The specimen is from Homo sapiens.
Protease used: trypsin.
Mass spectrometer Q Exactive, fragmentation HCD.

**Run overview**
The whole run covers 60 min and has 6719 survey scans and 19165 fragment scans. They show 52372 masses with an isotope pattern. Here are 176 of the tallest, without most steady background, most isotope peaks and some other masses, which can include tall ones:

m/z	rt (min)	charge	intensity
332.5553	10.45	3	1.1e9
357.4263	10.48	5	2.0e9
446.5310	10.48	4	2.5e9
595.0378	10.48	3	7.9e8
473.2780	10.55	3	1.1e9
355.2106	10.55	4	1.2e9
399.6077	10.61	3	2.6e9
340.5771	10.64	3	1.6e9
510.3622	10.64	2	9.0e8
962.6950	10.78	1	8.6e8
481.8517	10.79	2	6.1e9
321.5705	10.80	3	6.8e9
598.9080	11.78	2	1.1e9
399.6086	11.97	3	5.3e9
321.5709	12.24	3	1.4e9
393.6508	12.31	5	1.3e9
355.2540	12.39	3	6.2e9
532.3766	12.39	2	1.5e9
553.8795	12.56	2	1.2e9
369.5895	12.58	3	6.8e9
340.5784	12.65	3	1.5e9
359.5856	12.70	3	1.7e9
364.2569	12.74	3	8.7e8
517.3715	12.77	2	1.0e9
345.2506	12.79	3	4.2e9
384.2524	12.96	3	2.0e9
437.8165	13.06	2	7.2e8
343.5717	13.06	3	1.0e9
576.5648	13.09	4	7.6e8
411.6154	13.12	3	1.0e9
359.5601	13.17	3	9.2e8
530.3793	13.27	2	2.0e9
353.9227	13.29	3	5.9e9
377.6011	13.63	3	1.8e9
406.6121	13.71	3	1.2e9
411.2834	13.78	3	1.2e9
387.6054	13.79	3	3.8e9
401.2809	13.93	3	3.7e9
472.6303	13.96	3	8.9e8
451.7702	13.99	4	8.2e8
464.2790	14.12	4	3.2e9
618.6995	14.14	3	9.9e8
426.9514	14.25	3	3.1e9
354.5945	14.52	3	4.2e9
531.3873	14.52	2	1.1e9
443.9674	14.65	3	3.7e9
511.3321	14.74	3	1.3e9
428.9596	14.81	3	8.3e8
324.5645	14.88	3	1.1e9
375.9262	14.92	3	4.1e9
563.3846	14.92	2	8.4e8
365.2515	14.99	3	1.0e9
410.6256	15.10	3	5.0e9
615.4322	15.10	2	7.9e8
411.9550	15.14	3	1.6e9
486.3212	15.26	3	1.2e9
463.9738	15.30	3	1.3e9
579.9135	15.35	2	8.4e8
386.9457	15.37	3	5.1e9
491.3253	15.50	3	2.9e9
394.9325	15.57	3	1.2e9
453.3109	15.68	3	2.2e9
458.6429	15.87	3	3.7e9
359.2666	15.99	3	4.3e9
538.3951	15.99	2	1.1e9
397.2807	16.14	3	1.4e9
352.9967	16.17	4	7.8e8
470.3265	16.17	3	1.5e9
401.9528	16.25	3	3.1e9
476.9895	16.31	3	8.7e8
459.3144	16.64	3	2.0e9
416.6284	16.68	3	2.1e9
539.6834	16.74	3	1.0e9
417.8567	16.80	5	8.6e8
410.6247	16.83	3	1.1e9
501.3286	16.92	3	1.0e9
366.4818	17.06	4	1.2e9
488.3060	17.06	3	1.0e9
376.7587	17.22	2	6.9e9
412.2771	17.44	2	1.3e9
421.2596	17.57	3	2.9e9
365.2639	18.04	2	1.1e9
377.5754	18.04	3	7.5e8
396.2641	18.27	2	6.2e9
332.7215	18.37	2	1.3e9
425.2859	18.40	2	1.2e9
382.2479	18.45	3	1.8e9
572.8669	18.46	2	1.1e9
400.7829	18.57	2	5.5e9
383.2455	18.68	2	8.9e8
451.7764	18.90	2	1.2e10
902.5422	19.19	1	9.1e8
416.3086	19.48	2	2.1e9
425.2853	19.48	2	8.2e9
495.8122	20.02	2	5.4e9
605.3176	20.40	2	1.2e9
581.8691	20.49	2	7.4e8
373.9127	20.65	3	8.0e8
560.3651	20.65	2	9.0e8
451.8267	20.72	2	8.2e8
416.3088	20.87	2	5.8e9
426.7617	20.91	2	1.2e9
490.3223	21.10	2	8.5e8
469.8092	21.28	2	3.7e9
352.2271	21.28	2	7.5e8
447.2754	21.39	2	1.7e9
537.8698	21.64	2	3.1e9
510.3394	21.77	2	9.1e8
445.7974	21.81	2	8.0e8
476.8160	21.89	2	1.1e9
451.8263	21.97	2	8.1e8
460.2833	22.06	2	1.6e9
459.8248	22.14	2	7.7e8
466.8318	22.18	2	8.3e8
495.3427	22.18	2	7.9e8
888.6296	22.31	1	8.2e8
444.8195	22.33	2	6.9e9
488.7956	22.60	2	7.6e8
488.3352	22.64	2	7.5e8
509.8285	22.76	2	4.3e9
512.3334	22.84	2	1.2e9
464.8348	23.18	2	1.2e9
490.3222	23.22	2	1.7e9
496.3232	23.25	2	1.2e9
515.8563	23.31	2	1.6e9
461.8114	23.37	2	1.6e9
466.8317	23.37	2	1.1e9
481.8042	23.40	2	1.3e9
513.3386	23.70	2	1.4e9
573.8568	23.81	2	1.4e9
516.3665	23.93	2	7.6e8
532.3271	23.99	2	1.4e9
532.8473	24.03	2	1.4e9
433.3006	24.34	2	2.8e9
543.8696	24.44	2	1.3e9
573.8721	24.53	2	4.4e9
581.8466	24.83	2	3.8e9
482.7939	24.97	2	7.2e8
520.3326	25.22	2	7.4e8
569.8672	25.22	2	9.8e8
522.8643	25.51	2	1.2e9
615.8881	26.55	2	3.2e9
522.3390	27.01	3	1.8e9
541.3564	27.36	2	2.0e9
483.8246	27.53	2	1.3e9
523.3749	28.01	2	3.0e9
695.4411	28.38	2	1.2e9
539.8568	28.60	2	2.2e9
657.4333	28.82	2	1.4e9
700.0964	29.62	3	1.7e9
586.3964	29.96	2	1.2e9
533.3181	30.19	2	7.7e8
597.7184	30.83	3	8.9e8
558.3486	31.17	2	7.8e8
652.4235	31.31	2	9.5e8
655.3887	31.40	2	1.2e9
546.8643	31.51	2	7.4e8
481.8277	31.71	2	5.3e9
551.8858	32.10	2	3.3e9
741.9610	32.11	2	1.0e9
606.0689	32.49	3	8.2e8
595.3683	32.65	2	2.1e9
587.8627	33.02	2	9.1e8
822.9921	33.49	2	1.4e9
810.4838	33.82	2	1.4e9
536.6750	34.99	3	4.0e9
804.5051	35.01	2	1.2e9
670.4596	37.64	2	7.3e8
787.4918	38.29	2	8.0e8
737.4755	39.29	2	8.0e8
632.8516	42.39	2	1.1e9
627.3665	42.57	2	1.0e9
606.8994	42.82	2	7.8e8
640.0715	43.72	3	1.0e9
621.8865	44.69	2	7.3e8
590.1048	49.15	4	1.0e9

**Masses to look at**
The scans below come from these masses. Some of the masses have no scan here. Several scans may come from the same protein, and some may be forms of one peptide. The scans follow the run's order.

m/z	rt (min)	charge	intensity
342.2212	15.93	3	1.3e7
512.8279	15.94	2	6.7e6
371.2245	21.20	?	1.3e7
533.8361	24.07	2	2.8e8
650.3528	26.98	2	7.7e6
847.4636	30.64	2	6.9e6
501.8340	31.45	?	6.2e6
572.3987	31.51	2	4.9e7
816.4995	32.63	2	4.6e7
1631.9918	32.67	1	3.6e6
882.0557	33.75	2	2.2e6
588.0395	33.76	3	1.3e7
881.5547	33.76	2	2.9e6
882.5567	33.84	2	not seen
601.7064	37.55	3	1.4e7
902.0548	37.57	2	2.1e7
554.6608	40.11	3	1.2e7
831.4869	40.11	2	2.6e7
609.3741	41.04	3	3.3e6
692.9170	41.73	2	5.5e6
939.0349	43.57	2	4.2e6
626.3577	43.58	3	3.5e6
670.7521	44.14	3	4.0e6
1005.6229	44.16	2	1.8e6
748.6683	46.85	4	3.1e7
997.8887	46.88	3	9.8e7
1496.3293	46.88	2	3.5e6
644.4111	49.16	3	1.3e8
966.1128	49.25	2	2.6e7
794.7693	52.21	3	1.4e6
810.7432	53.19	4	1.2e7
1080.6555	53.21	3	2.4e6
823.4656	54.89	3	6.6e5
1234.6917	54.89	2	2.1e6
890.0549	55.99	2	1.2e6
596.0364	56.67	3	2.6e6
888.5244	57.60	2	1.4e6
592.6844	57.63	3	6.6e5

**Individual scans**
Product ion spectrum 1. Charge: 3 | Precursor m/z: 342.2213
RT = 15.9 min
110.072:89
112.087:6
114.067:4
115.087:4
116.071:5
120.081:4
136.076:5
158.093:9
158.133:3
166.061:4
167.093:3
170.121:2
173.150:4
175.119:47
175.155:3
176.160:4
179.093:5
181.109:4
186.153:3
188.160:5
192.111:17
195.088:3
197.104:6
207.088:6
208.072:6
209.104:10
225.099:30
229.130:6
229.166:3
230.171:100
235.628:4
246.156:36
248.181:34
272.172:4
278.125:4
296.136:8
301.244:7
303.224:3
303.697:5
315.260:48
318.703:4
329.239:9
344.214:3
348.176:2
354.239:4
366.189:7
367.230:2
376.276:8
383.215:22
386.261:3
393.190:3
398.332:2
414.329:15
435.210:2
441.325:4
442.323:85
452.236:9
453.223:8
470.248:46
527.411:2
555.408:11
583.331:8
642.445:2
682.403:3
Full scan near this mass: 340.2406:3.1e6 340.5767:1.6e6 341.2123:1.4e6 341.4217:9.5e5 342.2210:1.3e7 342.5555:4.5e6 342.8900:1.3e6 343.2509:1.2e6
Fragment ions: 175.119 (y1), 246.156 (y2), 383.215 (y3), 192.111 (y3++), 470.248 (y4), 235.628 (y4++), 583.331 (y5), 682.403 (y6), 442.323 (b2), 555.408 (b3), 642.445 (b4), 158.093 (y1-NH3), 229.130 (y2-NH3), 366.189 (y3-NH3), 452.236 (y4-H2O), 453.223 (y4-NH3), 315.260 (a1), 414.329 (a2), 527.411 (a3), 181.109 (int HA-CO), 197.104 (int SH-CO), 207.088 (int SH-H2O), 209.104 (int HA), 225.099 (int SH), 278.125 (int SHA-H2O), 296.136 (int SHA), 110.072 (imm(H)), 112.087 (imm(R-NH3)), 230.171 (intact tag)
Best hit: [TMT6plex]-IVISHAR (0.99)
Source protein: von Willebrand factor A domain-containing protein 1 (VWA1, Q6PCB0)

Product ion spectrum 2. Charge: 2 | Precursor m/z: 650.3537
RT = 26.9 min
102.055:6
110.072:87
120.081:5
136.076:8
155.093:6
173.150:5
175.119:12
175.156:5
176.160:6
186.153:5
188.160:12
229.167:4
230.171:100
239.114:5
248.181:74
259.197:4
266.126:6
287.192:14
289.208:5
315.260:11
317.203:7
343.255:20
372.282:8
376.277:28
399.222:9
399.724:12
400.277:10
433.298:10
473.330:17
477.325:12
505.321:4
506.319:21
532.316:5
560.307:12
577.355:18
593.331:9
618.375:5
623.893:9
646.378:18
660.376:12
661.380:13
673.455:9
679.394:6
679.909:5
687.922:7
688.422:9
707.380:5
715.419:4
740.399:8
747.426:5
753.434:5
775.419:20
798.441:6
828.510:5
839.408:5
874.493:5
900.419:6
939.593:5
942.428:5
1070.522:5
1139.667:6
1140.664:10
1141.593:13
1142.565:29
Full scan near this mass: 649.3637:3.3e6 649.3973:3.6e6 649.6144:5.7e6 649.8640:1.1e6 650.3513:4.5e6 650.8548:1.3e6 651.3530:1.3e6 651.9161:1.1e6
Fragment ions: 376.277 (y1), 433.298 (y2), 593.331 (y3), 740.399 (y4), 287.192 (b1), 400.277 (b2), 560.307 (b3), 707.380 (b4), 259.197 (a1), 372.282 (a2), 532.316 (a3), 120.081 (imm(F)), 230.171 (intact tag)
Best hit: [TMT6plex]-GLC[Carbamidomethyl]FC[Carbamidomethyl]GK[TMT6plex] (0.99)
Source protein: Integrin beta-2 (ITGB2, P05107)

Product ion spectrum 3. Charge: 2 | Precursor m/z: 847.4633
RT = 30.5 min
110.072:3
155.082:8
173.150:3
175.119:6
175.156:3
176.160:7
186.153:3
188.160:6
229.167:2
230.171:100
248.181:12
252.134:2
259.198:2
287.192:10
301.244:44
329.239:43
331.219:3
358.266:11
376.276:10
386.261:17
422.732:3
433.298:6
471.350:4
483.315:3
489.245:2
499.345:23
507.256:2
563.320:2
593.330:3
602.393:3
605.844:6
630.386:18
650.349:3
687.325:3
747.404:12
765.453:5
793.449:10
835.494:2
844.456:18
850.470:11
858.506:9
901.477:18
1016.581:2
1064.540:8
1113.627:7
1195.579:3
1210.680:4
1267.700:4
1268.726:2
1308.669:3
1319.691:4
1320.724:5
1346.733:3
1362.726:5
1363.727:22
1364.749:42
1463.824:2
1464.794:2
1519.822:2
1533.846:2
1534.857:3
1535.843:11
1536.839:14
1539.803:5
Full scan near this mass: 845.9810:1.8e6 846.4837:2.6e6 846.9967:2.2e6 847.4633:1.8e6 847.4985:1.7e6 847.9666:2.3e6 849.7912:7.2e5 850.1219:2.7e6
Fragment ions: 376.276 (y1), 433.298 (y2), 593.330 (y3), 650.349 (y4), 747.404 (y5), 844.456 (y6), 422.732 (y6++), 901.477 (y7), 1064.540 (y8), 1195.579 (y9), 1308.669 (y10), 287.192 (b1), 386.261 (b2), 499.345 (b3), 630.386 (b4), 793.449 (b5), 850.470 (b6), 259.198 (a1), 358.266 (a2), 471.350 (a3), 602.393 (a4), 765.453 (a5), 252.134 (int GPP), 230.171 (intact tag)
Best hit: [TMT6plex]-GVLMYGPPGC[Carbamidomethyl]GK[TMT6plex] (0.99)
Source protein: 26S proteasome regulatory subunit 6B (PSMC4, P43686)

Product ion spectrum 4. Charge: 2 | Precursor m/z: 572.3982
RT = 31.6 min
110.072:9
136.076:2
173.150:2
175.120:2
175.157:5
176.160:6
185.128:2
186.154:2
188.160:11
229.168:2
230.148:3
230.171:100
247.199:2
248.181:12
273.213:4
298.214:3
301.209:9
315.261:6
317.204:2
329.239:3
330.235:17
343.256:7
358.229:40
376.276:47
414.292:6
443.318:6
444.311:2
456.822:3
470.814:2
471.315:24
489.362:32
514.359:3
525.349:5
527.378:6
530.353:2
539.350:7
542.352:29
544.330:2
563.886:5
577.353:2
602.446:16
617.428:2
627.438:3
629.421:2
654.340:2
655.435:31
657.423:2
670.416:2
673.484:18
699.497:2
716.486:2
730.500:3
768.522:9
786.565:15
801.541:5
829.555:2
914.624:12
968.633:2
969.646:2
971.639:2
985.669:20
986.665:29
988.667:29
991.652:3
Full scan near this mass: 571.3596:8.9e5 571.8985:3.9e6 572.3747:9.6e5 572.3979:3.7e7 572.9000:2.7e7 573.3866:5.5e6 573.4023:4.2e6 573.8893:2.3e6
Fragment ions: 376.276 (y1), 489.362 (y2), 602.446 (y3), 673.484 (y4), 786.565 (y5), 301.209 (b1), 358.229 (b2), 471.315 (b3), 542.352 (b4), 655.435 (b5), 768.522 (b6), 273.213 (a1), 330.235 (a2), 443.318 (a3), 514.359 (a4), 627.438 (a5), 563.886 (p-NH3++), 185.128 (int LA), 298.214 (int LAL), 230.171 (intact tag)
Best hit: [TMT6plex]-AGLALIK[TMT6plex] (0.99)
Source protein: Nicotinamide phosphoribosyltransferase (NAMPT, P43490)

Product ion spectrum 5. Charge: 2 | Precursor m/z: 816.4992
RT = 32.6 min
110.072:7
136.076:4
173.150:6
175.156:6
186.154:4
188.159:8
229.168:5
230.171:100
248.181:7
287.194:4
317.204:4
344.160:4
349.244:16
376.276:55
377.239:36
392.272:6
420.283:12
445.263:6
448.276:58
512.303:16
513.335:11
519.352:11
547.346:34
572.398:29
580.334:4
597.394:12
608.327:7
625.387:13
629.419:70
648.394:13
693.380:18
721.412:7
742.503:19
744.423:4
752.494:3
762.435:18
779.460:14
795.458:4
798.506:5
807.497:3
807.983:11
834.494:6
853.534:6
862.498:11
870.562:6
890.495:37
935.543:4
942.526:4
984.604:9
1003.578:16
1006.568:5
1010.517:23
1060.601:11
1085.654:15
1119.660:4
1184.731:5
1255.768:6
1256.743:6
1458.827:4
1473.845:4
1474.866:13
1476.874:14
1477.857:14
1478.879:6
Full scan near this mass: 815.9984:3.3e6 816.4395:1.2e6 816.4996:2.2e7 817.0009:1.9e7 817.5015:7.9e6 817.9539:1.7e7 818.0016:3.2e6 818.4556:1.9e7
Fragment ions: 376.276 (y1), 572.398 (y3), 629.419 (y4), 742.503 (y5), 870.562 (y6), 984.604 (y7), 1085.654 (y8), 1184.731 (y9), 1255.768 (y10), 377.239 (b1), 448.276 (b2), 547.346 (b3), 648.394 (b4), 762.435 (b5), 890.495 (b6), 1003.578 (b7), 1060.601 (b8), 853.534 (y6-NH3), 744.423 (b5-H2O), 349.244 (a1), 420.283 (a2), 519.352 (a3), 862.498 (a6), 807.497 (p-H2O++), 807.983 (p-NH3++), 344.160 (int TNQ), 230.171 (intact tag)
Best hit: [TMT6plex]-FAVTNQIGPVK[TMT6plex] (0.99)
Source protein: Nidogen-2 (NID2, Q14112)

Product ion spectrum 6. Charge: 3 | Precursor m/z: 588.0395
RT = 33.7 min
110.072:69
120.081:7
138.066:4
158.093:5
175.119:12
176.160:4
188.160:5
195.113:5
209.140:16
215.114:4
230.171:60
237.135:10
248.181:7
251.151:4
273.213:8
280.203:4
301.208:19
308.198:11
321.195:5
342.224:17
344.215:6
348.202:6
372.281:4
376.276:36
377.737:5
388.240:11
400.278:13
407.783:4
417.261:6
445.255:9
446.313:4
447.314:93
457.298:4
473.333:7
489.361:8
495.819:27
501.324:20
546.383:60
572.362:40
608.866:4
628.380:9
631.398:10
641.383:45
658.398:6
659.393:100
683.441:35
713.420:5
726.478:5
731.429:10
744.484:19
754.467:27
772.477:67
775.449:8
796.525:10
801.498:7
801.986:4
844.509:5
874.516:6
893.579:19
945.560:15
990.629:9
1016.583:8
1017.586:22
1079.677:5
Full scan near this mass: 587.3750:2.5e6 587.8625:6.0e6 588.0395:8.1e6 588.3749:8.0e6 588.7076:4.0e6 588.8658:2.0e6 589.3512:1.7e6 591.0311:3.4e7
Fragment ions: 376.276 (y1), 447.314 (y2), 546.383 (y3), 683.441 (y4), 342.224 (y4++), 796.525 (y5), 893.579 (y6), 990.629 (y7), 495.819 (y7++), 631.398 (y10++), 301.208 (b1), 388.240 (b2), 501.324 (b3), 572.362 (b4), 659.393 (b5), 772.477 (b6), 1079.677 (b9), 608.866 (b10++), 658.398 (b11++), 641.383 (b5-H2O), 754.467 (b6-H2O), 273.213 (a1), 473.333 (a3), 744.484 (a6), 195.113 (int PP), 209.140 (int HV-CO), 237.135 (int HV), 251.151 (int LH), 308.198 (int LPP), 348.202 (int PLH), 445.255 (int PPLH), 110.072 (imm(H)), 230.171 (intact tag)
Best hit: [TMT6plex]-ASLASLPPLHVAK[TMT6plex] (0.99)
Source protein: Dynactin subunit 1 (DCTN1, Q14203)

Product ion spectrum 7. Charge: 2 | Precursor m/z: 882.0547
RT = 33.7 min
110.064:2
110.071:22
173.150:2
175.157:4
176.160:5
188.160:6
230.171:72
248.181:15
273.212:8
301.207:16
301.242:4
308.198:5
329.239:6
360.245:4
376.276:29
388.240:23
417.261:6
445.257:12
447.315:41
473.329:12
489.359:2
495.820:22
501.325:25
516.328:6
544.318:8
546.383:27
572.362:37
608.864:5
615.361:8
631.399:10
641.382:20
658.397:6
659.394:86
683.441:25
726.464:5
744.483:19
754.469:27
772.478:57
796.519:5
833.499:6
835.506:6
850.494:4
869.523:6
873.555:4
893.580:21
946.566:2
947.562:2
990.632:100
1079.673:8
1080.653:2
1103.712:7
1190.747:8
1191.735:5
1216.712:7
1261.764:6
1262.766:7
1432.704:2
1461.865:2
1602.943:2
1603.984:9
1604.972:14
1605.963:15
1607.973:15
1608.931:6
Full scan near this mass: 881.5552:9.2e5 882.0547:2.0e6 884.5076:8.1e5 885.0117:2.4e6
Fragment ions: 376.276 (y1), 447.315 (y2), 546.383 (y3), 683.441 (y4), 796.519 (y5), 893.580 (y6), 990.632 (y7), 495.820 (y7++), 1103.712 (y8), 1190.747 (y9), 631.399 (y10++), 301.207 (b1), 388.240 (b2), 501.325 (b3), 572.362 (b4), 659.394 (b5), 772.478 (b6), 869.523 (b7), 1079.673 (b9), 1216.712 (b10), 608.864 (b10++), 658.397 (b11++), 641.382 (b5-H2O), 754.469 (b6-H2O), 273.212 (a1), 360.245 (a2), 473.329 (a3), 744.483 (a6), 308.198 (int LPP), 445.257 (int PPLH), 615.361 (int PPLHVA), 110.071 (imm(H)), 230.171 (intact tag)
Best hit: [TMT6plex]-ASLASLPPLHVAK[TMT6plex] at M+1 (0.99)
Source protein: Dynactin subunit 1 (DCTN1, Q14203)

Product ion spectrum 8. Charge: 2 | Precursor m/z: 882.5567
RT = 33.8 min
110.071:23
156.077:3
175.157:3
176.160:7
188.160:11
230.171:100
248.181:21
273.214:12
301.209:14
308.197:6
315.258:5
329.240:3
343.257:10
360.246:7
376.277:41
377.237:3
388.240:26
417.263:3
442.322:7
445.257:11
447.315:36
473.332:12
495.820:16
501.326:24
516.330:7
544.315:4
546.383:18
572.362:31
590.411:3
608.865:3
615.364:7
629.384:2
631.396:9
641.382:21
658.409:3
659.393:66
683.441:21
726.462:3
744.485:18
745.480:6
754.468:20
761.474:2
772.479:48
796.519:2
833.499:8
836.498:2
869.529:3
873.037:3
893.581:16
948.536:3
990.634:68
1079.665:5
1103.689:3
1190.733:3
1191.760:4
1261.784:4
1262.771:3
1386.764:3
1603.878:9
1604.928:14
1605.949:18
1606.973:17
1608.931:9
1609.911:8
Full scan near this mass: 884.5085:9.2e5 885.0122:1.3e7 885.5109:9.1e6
Fragment ions: 376.277 (y1), 447.315 (y2), 546.383 (y3), 683.441 (y4), 796.519 (y5), 893.581 (y6), 990.634 (y7), 495.820 (y7++), 1261.784 (y10), 631.396 (y10++), 301.209 (b1), 388.240 (b2), 501.326 (b3), 572.362 (b4), 659.393 (b5), 772.479 (b6), 869.529 (b7), 1079.665 (b9), 608.865 (b10++), 658.409 (b11++), 641.382 (b5-H2O), 754.468 (b6-H2O), 273.214 (a1), 360.246 (a2), 473.332 (a3), 744.485 (a6), 873.037 (p-NH3++), 308.197 (int LPP), 445.257 (int PPLH), 615.364 (int PPLHVA), 110.071 (imm(H)), 230.171 (intact tag)
Best hit: [TMT6plex]-ASLASLPPLHVAK[TMT6plex] at M+2 (0.99)
Source protein: Dynactin subunit 1 (DCTN1, Q14203)

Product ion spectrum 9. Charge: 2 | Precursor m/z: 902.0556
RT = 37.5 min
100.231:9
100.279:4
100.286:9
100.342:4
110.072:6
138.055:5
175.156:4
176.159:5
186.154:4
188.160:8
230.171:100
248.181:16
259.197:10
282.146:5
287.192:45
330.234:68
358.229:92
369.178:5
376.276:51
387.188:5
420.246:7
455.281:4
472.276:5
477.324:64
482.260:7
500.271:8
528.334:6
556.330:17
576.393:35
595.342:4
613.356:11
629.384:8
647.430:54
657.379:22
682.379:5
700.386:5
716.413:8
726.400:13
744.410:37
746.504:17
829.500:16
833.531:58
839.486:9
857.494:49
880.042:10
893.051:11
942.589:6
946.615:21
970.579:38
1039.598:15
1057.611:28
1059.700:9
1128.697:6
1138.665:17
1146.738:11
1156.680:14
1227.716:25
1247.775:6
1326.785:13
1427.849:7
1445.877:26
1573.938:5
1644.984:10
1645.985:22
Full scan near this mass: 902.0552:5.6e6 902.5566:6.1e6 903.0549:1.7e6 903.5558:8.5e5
Fragment ions: 376.276 (y1), 477.324 (y2), 576.393 (y3), 647.430 (y4), 746.504 (y5), 833.531 (y6), 946.615 (y7), 1059.700 (y8), 1146.738 (y9), 1247.775 (y10), 1445.877 (y12), 287.192 (b1), 358.229 (b2), 455.281 (b3), 556.330 (b4), 657.379 (b5), 744.410 (b6), 857.494 (b7), 970.579 (b8), 1057.611 (b9), 1156.680 (b10), 1227.716 (b11), 1326.785 (b12), 726.400 (b6-H2O), 839.486 (b7-H2O), 1039.598 (b9-H2O), 1138.665 (b10-H2O), 259.197 (a1), 330.234 (a2), 528.334 (a4), 629.384 (a5), 716.413 (a6), 829.500 (a7), 942.589 (a8), 893.051 (p-H2O++), 387.188 (int PTTS), 500.271 (int PTTSL), 613.356 (int PTTSLI), 230.171 (intact tag)
Best hit: [TMT6plex]-GAPTTSLISVAVTK[TMT6plex] (0.99)
Source protein: Alpha-aminoadipic semialdehyde dehydrogenase (ALDH7A1, P49419)

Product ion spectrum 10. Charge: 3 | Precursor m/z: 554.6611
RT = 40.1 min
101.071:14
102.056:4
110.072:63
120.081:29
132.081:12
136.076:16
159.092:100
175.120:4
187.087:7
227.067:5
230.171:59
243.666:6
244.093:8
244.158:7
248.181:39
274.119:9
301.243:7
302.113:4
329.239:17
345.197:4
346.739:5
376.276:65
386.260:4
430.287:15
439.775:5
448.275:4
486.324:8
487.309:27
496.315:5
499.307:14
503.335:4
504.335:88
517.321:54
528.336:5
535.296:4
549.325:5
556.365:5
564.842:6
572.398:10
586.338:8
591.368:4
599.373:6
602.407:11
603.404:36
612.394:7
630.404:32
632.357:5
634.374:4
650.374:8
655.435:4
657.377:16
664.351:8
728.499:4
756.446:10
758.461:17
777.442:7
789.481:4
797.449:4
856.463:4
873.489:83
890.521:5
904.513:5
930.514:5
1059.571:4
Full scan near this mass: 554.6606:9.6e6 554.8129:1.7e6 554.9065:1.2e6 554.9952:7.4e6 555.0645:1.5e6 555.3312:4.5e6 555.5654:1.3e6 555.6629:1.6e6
Fragment ions: 376.276 (y1), 504.335 (y2), 603.404 (y3), 789.481 (y4), 904.513 (y5), 329.239 (b1), 430.287 (b2), 517.321 (b3), 630.404 (b4), 758.461 (b5), 873.489 (b6), 1059.571 (b7), 486.324 (y2-H2O), 487.309 (y2-NH3), 244.158 (y2-NH3++), 499.307 (b3-H2O), 612.394 (b4-H2O), 856.463 (b6-NH3), 301.243 (a1), 602.407 (a4), 244.093 (int QD), 274.119 (int DW-CO), 302.113 (int DW), 101.071 (imm(Q)), 159.092 (imm(W)), 230.171 (intact tag)
Best hit: [TMT6plex]-VTSIQDWVQK[TMT6plex] (0.99)
Source protein: Haptoglobin (HP, P00738)

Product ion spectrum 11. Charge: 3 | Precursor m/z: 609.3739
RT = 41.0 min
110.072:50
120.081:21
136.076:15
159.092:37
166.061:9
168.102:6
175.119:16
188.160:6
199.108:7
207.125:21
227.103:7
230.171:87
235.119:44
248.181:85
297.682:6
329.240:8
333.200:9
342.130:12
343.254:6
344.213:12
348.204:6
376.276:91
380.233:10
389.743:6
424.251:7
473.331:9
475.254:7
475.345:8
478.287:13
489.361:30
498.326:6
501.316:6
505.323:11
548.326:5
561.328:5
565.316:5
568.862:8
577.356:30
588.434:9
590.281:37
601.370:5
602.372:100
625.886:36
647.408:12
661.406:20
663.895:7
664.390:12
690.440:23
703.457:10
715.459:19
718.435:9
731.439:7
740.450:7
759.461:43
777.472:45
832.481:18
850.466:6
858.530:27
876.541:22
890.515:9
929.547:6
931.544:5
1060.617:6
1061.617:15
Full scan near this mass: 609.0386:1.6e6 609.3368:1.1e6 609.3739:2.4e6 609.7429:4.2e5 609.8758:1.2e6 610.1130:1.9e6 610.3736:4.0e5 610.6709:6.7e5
Fragment ions: none
Best hit: none found

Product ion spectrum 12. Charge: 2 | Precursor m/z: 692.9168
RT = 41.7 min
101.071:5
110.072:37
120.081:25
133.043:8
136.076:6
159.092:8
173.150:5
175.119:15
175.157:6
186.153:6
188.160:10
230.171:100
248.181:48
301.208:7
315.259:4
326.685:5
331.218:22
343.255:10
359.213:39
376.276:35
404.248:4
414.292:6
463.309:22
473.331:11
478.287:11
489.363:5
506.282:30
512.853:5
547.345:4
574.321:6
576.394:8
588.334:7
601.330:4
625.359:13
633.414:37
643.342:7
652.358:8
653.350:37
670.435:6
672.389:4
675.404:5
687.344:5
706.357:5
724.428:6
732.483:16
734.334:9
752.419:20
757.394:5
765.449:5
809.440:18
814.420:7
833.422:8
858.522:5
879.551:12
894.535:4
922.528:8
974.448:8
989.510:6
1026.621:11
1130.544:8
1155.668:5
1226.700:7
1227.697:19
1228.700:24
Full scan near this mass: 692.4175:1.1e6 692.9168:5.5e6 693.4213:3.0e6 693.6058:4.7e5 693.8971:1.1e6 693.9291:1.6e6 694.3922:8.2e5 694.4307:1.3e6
Fragment ions: 376.276 (y1), 463.309 (y2), 576.394 (y3), 633.414 (y4), 732.483 (y5), 879.551 (y6), 1026.621 (y7), 359.213 (b1), 506.282 (b2), 653.350 (b3), 752.419 (b4), 809.440 (b5), 922.528 (b6), 331.218 (a1), 478.287 (a2), 625.359 (a3), 724.428 (a4), 894.535 (a6), 120.081 (imm(F)), 230.171 (intact tag)
Best hit: [TMT6plex]-EFFVGLSK[TMT6plex] (0.99)
Source protein: Putative hydrolase DDAH2 (DDAH2, O95865) (or a close relative)

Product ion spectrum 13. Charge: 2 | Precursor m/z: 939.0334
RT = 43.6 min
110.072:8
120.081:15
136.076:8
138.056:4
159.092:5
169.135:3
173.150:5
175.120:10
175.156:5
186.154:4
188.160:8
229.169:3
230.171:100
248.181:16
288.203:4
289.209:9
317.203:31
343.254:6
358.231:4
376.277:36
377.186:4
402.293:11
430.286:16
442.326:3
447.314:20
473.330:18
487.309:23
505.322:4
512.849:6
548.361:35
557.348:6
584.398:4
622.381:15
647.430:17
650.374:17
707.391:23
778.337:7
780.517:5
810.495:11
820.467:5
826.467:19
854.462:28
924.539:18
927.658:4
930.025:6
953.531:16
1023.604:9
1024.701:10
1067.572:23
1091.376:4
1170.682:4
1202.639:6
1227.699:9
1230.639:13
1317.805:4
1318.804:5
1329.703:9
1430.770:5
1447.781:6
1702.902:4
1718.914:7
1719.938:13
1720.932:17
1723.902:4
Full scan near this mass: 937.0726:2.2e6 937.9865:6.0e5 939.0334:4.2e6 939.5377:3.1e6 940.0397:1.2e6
Fragment ions: 376.277 (y1), 447.314 (y2), 548.361 (y3), 647.430 (y4), 810.495 (y5), 924.539 (y6), 1023.604 (y7), 1170.682 (y8), 1227.699 (y9), 1447.781 (y11), 317.203 (b1), 430.286 (b2), 487.309 (b3), 650.374 (b4), 707.391 (b5), 854.462 (b6), 953.531 (b7), 1067.572 (b8), 1230.639 (b9), 1329.703 (b10), 289.209 (a1), 402.293 (a2), 622.381 (a4), 826.467 (a6), 1202.639 (a9), 930.025 (p-H2O++), 120.081 (imm(F)), 136.076 (imm(Y)), 230.171 (intact tag)
Best hit: [TMT6plex]-SLGYGFVNYVTAK[TMT6plex] (0.99)
Source protein: ELAV-like protein 1 (ELAVL1, Q15717)

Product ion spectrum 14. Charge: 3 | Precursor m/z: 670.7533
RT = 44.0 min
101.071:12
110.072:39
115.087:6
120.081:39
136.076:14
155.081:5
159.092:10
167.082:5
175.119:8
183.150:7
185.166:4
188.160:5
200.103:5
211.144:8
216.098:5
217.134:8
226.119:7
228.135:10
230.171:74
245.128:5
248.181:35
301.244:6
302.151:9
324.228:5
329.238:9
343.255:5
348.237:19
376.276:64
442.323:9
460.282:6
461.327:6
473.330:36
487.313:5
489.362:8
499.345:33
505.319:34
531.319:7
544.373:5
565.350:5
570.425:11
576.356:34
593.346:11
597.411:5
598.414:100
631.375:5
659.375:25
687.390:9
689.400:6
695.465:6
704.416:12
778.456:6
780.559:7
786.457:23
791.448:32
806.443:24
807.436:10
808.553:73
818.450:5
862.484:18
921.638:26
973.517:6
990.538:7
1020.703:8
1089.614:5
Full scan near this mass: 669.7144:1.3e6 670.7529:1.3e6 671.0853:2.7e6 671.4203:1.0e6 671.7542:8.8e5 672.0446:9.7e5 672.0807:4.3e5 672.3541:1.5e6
Fragment ions: 376.276 (y1), 505.319 (y2), 576.356 (y3), 704.416 (y4), 791.448 (y5), 862.484 (y6), 990.538 (y7), 1089.614 (y8), 329.238 (b1), 442.323 (b2), 499.345 (b3), 598.414 (b4), 695.465 (b5), 808.553 (b6), 921.638 (b7), 1020.703 (b8), 487.313 (y2-H2O), 687.390 (y4-NH3), 973.517 (y7-NH3), 301.244 (a1), 780.559 (a6), 183.150 (int PI-CO), 200.103 (int QA), 211.144 (int PI), 216.098 (int SQ), 228.135 (int VQ), 324.228 (int PII), 101.071 (imm(Q)), 230.171 (intact tag)
Best hit: [TMT6plex]-VLGVPIIVQASQAEK[TMT6plex] (0.99)
Source protein: RNA-binding protein 39 (RBM39, Q14498)

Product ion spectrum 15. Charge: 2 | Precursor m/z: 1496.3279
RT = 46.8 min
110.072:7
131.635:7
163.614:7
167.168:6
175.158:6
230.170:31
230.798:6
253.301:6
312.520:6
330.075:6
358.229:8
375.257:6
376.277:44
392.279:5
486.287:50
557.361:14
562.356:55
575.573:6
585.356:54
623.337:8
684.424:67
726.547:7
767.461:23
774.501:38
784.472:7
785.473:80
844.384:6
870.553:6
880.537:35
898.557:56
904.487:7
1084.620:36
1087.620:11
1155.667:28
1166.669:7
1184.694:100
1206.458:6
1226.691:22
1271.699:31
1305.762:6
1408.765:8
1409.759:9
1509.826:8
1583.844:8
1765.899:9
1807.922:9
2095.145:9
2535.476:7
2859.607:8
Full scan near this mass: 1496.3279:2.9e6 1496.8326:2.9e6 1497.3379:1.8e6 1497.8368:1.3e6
Fragment ions: 376.277 (y1), 562.356 (y2), 774.501 (y4), 1087.620 (y7), 1184.694 (y8), 1271.699 (y9), 1408.765 (y10), 1509.826 (y11), 358.229 (b2), 486.287 (b3), 585.356 (b4), 684.424 (b5), 785.473 (b6), 898.557 (b7), 1084.620 (b8), 1155.667 (b9), 1226.691 (b10), 1583.844 (b15), 904.487 (b17++), 1166.669 (y8-H2O), 767.461 (b6-H2O), 880.537 (b7-H2O), 557.361 (a4), 623.337 (int PPTDLV), 110.072 (imm(H)), 230.170 (intact tag), 1409.759 (y10 isotope)
Best hit: [TMT6plex]-AGQVVTIWAAGAGATHSPPTDLVWK[TMT6plex] (0.99)
Source protein: Prelamin-A/C (LMNA, P02545)

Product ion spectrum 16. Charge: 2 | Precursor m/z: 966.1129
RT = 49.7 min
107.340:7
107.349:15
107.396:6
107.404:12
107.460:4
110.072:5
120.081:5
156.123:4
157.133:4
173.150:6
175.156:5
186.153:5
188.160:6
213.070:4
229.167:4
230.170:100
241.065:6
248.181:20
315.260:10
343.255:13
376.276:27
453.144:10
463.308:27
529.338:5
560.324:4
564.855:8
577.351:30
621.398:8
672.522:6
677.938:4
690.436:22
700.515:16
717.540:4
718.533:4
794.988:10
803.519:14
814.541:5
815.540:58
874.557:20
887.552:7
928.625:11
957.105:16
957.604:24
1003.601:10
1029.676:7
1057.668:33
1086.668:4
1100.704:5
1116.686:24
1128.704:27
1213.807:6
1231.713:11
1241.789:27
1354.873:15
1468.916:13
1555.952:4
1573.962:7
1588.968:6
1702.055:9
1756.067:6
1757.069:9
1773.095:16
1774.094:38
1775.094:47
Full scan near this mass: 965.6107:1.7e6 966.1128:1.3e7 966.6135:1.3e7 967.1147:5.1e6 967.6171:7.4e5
Fragment ions: 376.276 (y1), 463.308 (y2), 577.351 (y3), 690.436 (y4), 803.519 (y5), 874.557 (y6), 1003.601 (y7), 1116.686 (y8), 1231.713 (y9), 1588.968 (y10), 794.988 (y10++), 343.255 (b1), 700.515 (b2), 815.540 (b3), 928.625 (b4), 1057.668 (b5), 529.338 (b5++), 1128.704 (b6), 564.855 (b6++), 1241.789 (b7), 621.398 (b7++), 1354.873 (b8), 677.938 (b8++), 1468.916 (b9), 1555.952 (b10), 560.324 (y3-NH3), 315.260 (a1), 672.522 (a2), 1029.676 (a5), 1100.704 (a6), 957.105 (p-H2O++), 957.604 (p-NH3++), 230.170 (intact tag)
Best hit: [TMT6plex]-LK[TMT6plex]DLEALLNSK[TMT6plex] (0.99)
Source protein: Prelamin-A/C (LMNA, P02545)

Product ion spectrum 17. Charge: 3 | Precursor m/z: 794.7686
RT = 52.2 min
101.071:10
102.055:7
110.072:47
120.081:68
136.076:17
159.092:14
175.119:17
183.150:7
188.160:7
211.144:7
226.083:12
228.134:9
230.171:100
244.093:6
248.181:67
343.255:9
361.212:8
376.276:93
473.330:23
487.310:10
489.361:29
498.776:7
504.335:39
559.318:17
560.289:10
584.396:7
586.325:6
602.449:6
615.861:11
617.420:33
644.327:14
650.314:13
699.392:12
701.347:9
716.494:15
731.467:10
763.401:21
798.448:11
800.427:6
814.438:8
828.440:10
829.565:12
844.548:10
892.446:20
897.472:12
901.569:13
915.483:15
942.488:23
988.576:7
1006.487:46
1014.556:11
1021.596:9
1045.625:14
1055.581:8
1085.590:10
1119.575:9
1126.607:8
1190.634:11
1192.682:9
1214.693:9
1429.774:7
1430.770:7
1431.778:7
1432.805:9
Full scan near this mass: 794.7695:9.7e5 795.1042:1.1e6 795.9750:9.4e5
Fragment ions: 376.276 (y1), 504.335 (y2), 617.420 (y3), 844.548 (y6), 901.569 (y7), 1045.625 (y9), 1192.682 (y10), 650.314 (b3), 763.401 (b4), 892.446 (b5), 1006.487 (b6), 1119.575 (b7), 487.310 (y2-NH3), 942.488 (b6-CH4SO), 1055.581 (b7-CH4SO), 1126.607 (b8-CH4SO), 228.134 (int GGL), 101.071 (imm(Q)), 102.055 (imm(E)), 120.081 (imm(F)), 159.092 (imm(W)), 230.171 (intact tag)
Best hit: [TMT6plex]-M[Oxidation]WSIENIAFGSGGGLLQK[TMT6plex] (0.90); alternatively [TMT6plex]-MW[Oxidation]SIENIAFGSGGGLLQK[TMT6plex] (0.05)
These differ only in where the modification sits.
Source protein: Nicotinamide phosphoribosyltransferase (NAMPT, P43490)

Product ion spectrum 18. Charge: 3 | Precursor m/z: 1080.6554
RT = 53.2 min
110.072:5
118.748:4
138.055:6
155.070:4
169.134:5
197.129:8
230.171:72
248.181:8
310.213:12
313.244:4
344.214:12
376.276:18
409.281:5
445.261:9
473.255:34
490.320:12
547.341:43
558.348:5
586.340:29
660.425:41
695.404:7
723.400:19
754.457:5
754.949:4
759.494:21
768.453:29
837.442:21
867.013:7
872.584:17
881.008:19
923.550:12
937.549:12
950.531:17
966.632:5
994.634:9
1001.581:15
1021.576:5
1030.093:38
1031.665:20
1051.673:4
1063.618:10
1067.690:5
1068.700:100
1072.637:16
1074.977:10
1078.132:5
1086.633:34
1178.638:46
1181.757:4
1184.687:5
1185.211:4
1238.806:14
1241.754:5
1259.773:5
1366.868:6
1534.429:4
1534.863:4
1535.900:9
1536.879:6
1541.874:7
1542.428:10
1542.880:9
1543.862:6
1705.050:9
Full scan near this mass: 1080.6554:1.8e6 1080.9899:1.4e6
Fragment ions: 376.276 (y1), 490.320 (y2), 547.341 (y3), 660.425 (y4), 759.494 (y5), 872.584 (y6), 1068.700 (y8), 1238.806 (y10), 1366.868 (y11), 1705.050 (y14), 1031.665 (y15++), 344.214 (b1), 473.255 (b2), 586.340 (b3), 723.400 (b4), 837.442 (b5), 950.531 (b6), 1063.618 (b7), 1178.638 (b8), 1535.900 (b9), 768.453 (b9++), 881.008 (b11++), 937.549 (b12++), 1001.581 (b13++), 1030.093 (b14++), 1086.633 (b15++), 1184.687 (b17++), 1051.673 (y8-NH3), 1021.576 (b14-NH3++), 445.261 (a2), 558.348 (a3), 695.404 (a4), 1074.977 (p-NH3+++), 169.134 (int PV-CO), 197.129 (int PV), 310.213 (int IPV), 409.281 (int PVLV), 110.072 (imm(H)), 230.171 (intact tag)
Best hit: [TMT6plex]-NELHNLLDK[TMT6plex]PQLQGIPVLVLGNK[TMT6plex] (0.99)
Source protein: ADP-ribosylation factor-like protein 8A (ARL8A, Q96BM9) (or a close relative)

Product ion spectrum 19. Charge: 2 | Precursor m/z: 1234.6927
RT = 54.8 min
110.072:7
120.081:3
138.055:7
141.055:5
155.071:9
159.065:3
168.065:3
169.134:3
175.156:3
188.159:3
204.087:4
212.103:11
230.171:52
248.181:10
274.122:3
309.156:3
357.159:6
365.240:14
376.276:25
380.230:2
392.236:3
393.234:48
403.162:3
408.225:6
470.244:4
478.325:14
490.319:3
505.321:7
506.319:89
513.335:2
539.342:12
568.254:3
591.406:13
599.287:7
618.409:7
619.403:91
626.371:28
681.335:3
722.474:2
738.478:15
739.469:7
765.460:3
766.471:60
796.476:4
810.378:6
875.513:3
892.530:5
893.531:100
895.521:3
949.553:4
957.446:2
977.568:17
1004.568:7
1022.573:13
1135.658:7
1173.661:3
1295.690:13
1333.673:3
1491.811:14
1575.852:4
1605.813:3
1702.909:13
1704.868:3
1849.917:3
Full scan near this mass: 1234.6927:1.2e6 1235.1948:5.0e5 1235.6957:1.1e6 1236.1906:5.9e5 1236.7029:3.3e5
Fragment ions: 376.276 (y1), 539.342 (y2), 626.371 (y3), 796.476 (y5), 893.531 (y6), 1022.573 (y7), 1135.658 (y8), 1295.690 (y9), 1491.811 (y11), 1702.909 (y13), 393.234 (b1), 506.319 (b2), 619.403 (b3), 766.471 (b4), 977.568 (b6), 1575.852 (b11), 875.513 (y6-H2O), 1004.568 (y7-H2O), 365.240 (a1), 478.325 (a2), 591.406 (a3), 738.478 (a4), 212.103 (int PN), 274.122 (int C[Carbamidomethyl]L), 309.156 (int PNP), 357.159 (int PVC[Carbamidomethyl]), 403.162 (int C[Carbamidomethyl]LE), 408.225 (int PNPV), 470.244 (int PVC[Carbamidomethyl]L), 568.254 (int PNPVC[Carbamidomethyl]), 599.287 (int PVC[Carbamidomethyl]LE), 120.081 (imm(F)), 230.171 (intact tag)
Best hit: [TMT6plex]-YLIFPNPVC[Carbamidomethyl]LEPGISYK[TMT6plex] (0.99)
Source protein: Laminin subunit beta-2 (LAMB2, P55268)

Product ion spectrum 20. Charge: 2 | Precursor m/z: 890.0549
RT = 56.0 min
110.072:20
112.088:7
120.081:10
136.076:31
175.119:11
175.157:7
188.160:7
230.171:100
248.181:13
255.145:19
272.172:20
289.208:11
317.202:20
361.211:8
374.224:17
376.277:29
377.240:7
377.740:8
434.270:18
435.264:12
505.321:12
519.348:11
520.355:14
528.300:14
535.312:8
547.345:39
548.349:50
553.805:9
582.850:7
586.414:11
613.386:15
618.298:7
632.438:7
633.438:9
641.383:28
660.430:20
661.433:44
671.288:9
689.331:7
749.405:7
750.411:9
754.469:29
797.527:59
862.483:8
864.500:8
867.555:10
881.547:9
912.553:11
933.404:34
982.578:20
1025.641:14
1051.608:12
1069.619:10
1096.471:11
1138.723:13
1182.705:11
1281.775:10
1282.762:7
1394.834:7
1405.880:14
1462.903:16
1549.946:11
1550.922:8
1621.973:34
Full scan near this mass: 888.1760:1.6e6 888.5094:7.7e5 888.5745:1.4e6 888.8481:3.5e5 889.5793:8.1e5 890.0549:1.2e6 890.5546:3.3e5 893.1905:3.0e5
Fragment ions: 175.119 (y1), 272.172 (y2), 797.527 (y7), 912.553 (y8), 1025.641 (y9), 1138.723 (y10), 1405.880 (y13), 1462.903 (y14), 317.202 (b1), 374.224 (b2), 528.300 (b4), 641.383 (b5), 754.469 (b6), 867.555 (b7), 982.578 (b8), 1069.619 (b9), 1182.705 (b10), 1281.775 (b11), 255.145 (y2-NH3), 1051.608 (b9-H2O), 289.208 (a1), 613.386 (a5), 881.547 (p-NH3++), 112.088 (imm(R-NH3)), 230.171 (intact tag)
Best hit: [TMT6plex]-SGPGLLIDSLVLLPR (0.99)
Source protein: Laminin subunit beta-2 (LAMB2, P55268)

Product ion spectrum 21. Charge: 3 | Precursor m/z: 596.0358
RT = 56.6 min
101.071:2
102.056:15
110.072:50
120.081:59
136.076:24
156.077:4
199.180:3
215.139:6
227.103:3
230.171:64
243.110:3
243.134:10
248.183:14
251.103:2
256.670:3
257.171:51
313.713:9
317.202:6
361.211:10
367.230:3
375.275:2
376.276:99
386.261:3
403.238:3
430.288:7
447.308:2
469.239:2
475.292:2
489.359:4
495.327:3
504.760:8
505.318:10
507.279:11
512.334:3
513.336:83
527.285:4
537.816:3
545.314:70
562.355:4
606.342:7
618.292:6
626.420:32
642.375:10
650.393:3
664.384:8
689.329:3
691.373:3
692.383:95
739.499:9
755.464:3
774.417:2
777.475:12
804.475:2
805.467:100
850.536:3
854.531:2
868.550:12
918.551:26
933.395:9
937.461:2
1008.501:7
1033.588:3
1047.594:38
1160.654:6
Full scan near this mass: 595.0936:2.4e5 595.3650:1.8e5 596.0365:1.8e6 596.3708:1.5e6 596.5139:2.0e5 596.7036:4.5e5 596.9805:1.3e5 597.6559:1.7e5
Fragment ions: 376.276 (y1), 513.336 (y2), 257.171 (y2++), 626.420 (y3), 313.713 (y3++), 739.499 (y4), 868.550 (y5), 317.202 (b1), 430.288 (b2), 545.314 (b3), 692.383 (b4), 805.467 (b5), 918.551 (b6), 1047.594 (b7), 495.327 (y2-H2O), 850.536 (y5-H2O), 664.384 (a4), 777.475 (a5), 215.139 (int IE-CO), 243.134 (int IE), 102.056 (imm(E)), 110.072 (imm(H)), 120.081 (imm(F)), 230.171 (intact tag)
Best hit: [TMT6plex]-SLDFLIELLHK[TMT6plex] (0.99)
Source protein: Dynactin subunit 1 (DCTN1, Q14203)

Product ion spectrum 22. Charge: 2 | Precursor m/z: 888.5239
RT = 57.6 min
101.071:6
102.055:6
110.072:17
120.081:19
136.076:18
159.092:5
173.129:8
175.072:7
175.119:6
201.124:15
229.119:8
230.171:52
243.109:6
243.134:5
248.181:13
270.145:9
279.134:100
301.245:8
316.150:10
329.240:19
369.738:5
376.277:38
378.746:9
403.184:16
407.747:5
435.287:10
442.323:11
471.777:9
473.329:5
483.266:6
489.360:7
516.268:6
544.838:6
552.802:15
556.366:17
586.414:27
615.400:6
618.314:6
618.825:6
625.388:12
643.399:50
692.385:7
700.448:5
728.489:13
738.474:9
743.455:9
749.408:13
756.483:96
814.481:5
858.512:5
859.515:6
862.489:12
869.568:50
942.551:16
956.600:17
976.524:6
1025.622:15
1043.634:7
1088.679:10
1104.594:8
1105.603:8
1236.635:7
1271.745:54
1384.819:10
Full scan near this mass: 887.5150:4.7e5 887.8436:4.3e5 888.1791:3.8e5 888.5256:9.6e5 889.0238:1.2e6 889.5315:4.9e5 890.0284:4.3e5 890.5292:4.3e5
Fragment ions: 279.134 (y2), 329.240 (b1), 442.323 (b2), 556.366 (b3), 643.399 (b4), 756.483 (b5), 869.568 (b6), 956.600 (b7), 1043.634 (b8), 1271.745 (b10), 1384.819 (b11), 625.388 (b4-H2O), 738.474 (b5-H2O), 1025.622 (b8-H2O), 301.245 (a1), 615.400 (a4), 728.489 (a5), 173.129 (int SI-CO), 175.072 (int SS), 201.124 (int SI), 229.119 (int LD), 316.150 (int SLD), 403.184 (int SSLD), 136.076 (imm(Y)), 230.171 (intact tag)
Best hit: [TMT6plex]-VLNSIISSLDLLPY (0.99)
Source protein: Ras GTPase-activating-like protein IQGAP2 (IQGAP2, Q13576)

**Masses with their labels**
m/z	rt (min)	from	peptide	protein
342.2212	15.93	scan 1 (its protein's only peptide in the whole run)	[TMT6plex]-IVISHAR	VWA1 (rests on one peptide)
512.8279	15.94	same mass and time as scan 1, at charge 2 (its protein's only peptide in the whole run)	[TMT6plex]-IVISHAR	VWA1 (rests on one peptide)
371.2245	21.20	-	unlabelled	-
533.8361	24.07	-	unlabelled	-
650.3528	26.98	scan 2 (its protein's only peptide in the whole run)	[TMT6plex]-GLC[Carbamidomethyl]FC[Carbamidomethyl]GK[TMT6plex]	ITGB2 (rests on one peptide)
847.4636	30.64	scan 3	[TMT6plex]-GVLMYGPPGC[Carbamidomethyl]GK[TMT6plex]	PSMC4
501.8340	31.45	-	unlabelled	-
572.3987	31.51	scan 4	[TMT6plex]-AGLALIK[TMT6plex]	NAMPT
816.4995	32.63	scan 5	[TMT6plex]-FAVTNQIGPVK[TMT6plex]	NID2
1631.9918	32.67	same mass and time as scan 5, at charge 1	[TMT6plex]-FAVTNQIGPVK[TMT6plex]	NID2
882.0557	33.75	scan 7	[TMT6plex]-ASLASLPPLHVAK[TMT6plex] at M+1	DCTN1
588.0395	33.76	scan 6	[TMT6plex]-ASLASLPPLHVAK[TMT6plex]	DCTN1
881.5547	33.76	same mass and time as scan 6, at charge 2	[TMT6plex]-ASLASLPPLHVAK[TMT6plex]	DCTN1
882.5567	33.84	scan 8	[TMT6plex]-ASLASLPPLHVAK[TMT6plex] at M+2	DCTN1
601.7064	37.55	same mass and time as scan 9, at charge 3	[TMT6plex]-GAPTTSLISVAVTK[TMT6plex]	ALDH7A1
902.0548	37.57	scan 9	[TMT6plex]-GAPTTSLISVAVTK[TMT6plex]	ALDH7A1
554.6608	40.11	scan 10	[TMT6plex]-VTSIQDWVQK[TMT6plex]	HP
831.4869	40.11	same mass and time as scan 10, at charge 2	[TMT6plex]-VTSIQDWVQK[TMT6plex]	HP
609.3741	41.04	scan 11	unlabelled	-
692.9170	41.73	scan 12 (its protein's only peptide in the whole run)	[TMT6plex]-EFFVGLSK[TMT6plex]	DDAH2 (or a close relative) (rests on one peptide)
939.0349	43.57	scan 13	[TMT6plex]-SLGYGFVNYVTAK[TMT6plex]	ELAVL1
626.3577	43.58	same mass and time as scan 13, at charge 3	[TMT6plex]-SLGYGFVNYVTAK[TMT6plex]	ELAVL1
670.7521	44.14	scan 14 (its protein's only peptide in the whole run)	[TMT6plex]-VLGVPIIVQASQAEK[TMT6plex]	RBM39 (rests on one peptide)
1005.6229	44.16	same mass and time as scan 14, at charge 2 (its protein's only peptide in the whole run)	[TMT6plex]-VLGVPIIVQASQAEK[TMT6plex]	RBM39 (rests on one peptide)
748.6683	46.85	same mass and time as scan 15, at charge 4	[TMT6plex]-AGQVVTIWAAGAGATHSPPTDLVWK[TMT6plex]	LMNA
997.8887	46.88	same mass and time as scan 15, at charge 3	[TMT6plex]-AGQVVTIWAAGAGATHSPPTDLVWK[TMT6plex]	LMNA
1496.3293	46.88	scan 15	[TMT6plex]-AGQVVTIWAAGAGATHSPPTDLVWK[TMT6plex]	LMNA
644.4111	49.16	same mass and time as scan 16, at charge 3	[TMT6plex]-LK[TMT6plex]DLEALLNSK[TMT6plex]	LMNA
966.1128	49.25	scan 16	[TMT6plex]-LK[TMT6plex]DLEALLNSK[TMT6plex]	LMNA
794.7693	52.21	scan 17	[TMT6plex]-M[Oxidation]WSIENIAFGSGGGLLQK[TMT6plex] (site uncertain)	NAMPT
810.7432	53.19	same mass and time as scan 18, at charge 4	[TMT6plex]-NELHNLLDK[TMT6plex]PQLQGIPVLVLGNK[TMT6plex]	ARL8A (or a close relative)
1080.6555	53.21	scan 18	[TMT6plex]-NELHNLLDK[TMT6plex]PQLQGIPVLVLGNK[TMT6plex]	ARL8A (or a close relative)
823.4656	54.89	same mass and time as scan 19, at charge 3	[TMT6plex]-YLIFPNPVC[Carbamidomethyl]LEPGISYK[TMT6plex]	LAMB2
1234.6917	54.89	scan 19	[TMT6plex]-YLIFPNPVC[Carbamidomethyl]LEPGISYK[TMT6plex]	LAMB2
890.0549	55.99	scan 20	[TMT6plex]-SGPGLLIDSLVLLPR	LAMB2
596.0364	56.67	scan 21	[TMT6plex]-SLDFLIELLHK[TMT6plex]	DCTN1
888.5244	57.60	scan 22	[TMT6plex]-VLNSIISSLDLLPY	IQGAP2
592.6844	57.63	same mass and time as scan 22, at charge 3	[TMT6plex]-VLNSIISSLDLLPY	IQGAP2

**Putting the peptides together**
- Scans 4 and 17: 2 peptides of Nicotinamide phosphoribosyltransferase (NAMPT, P43490). These scans cover residues 222-228 and 372-389 of its 491 residues.
- Scans 6, 7, 8 and 21: 2 peptides of Dynactin subunit 1 (DCTN1, Q14203). These scans cover residues 698-708 and 1121-1133 of its 1278 residues.
- Scans 15 and 16: 2 peptides of Prelamin-A/C (LMNA, P02545). These scans cover residues 134-144 and 491-515 of its 664 residues.
- Scans 19 and 20: 2 peptides of Laminin subunit beta-2 (LAMB2, P55268). These scans cover residues 674-690 and 709-723 of its 1798 residues.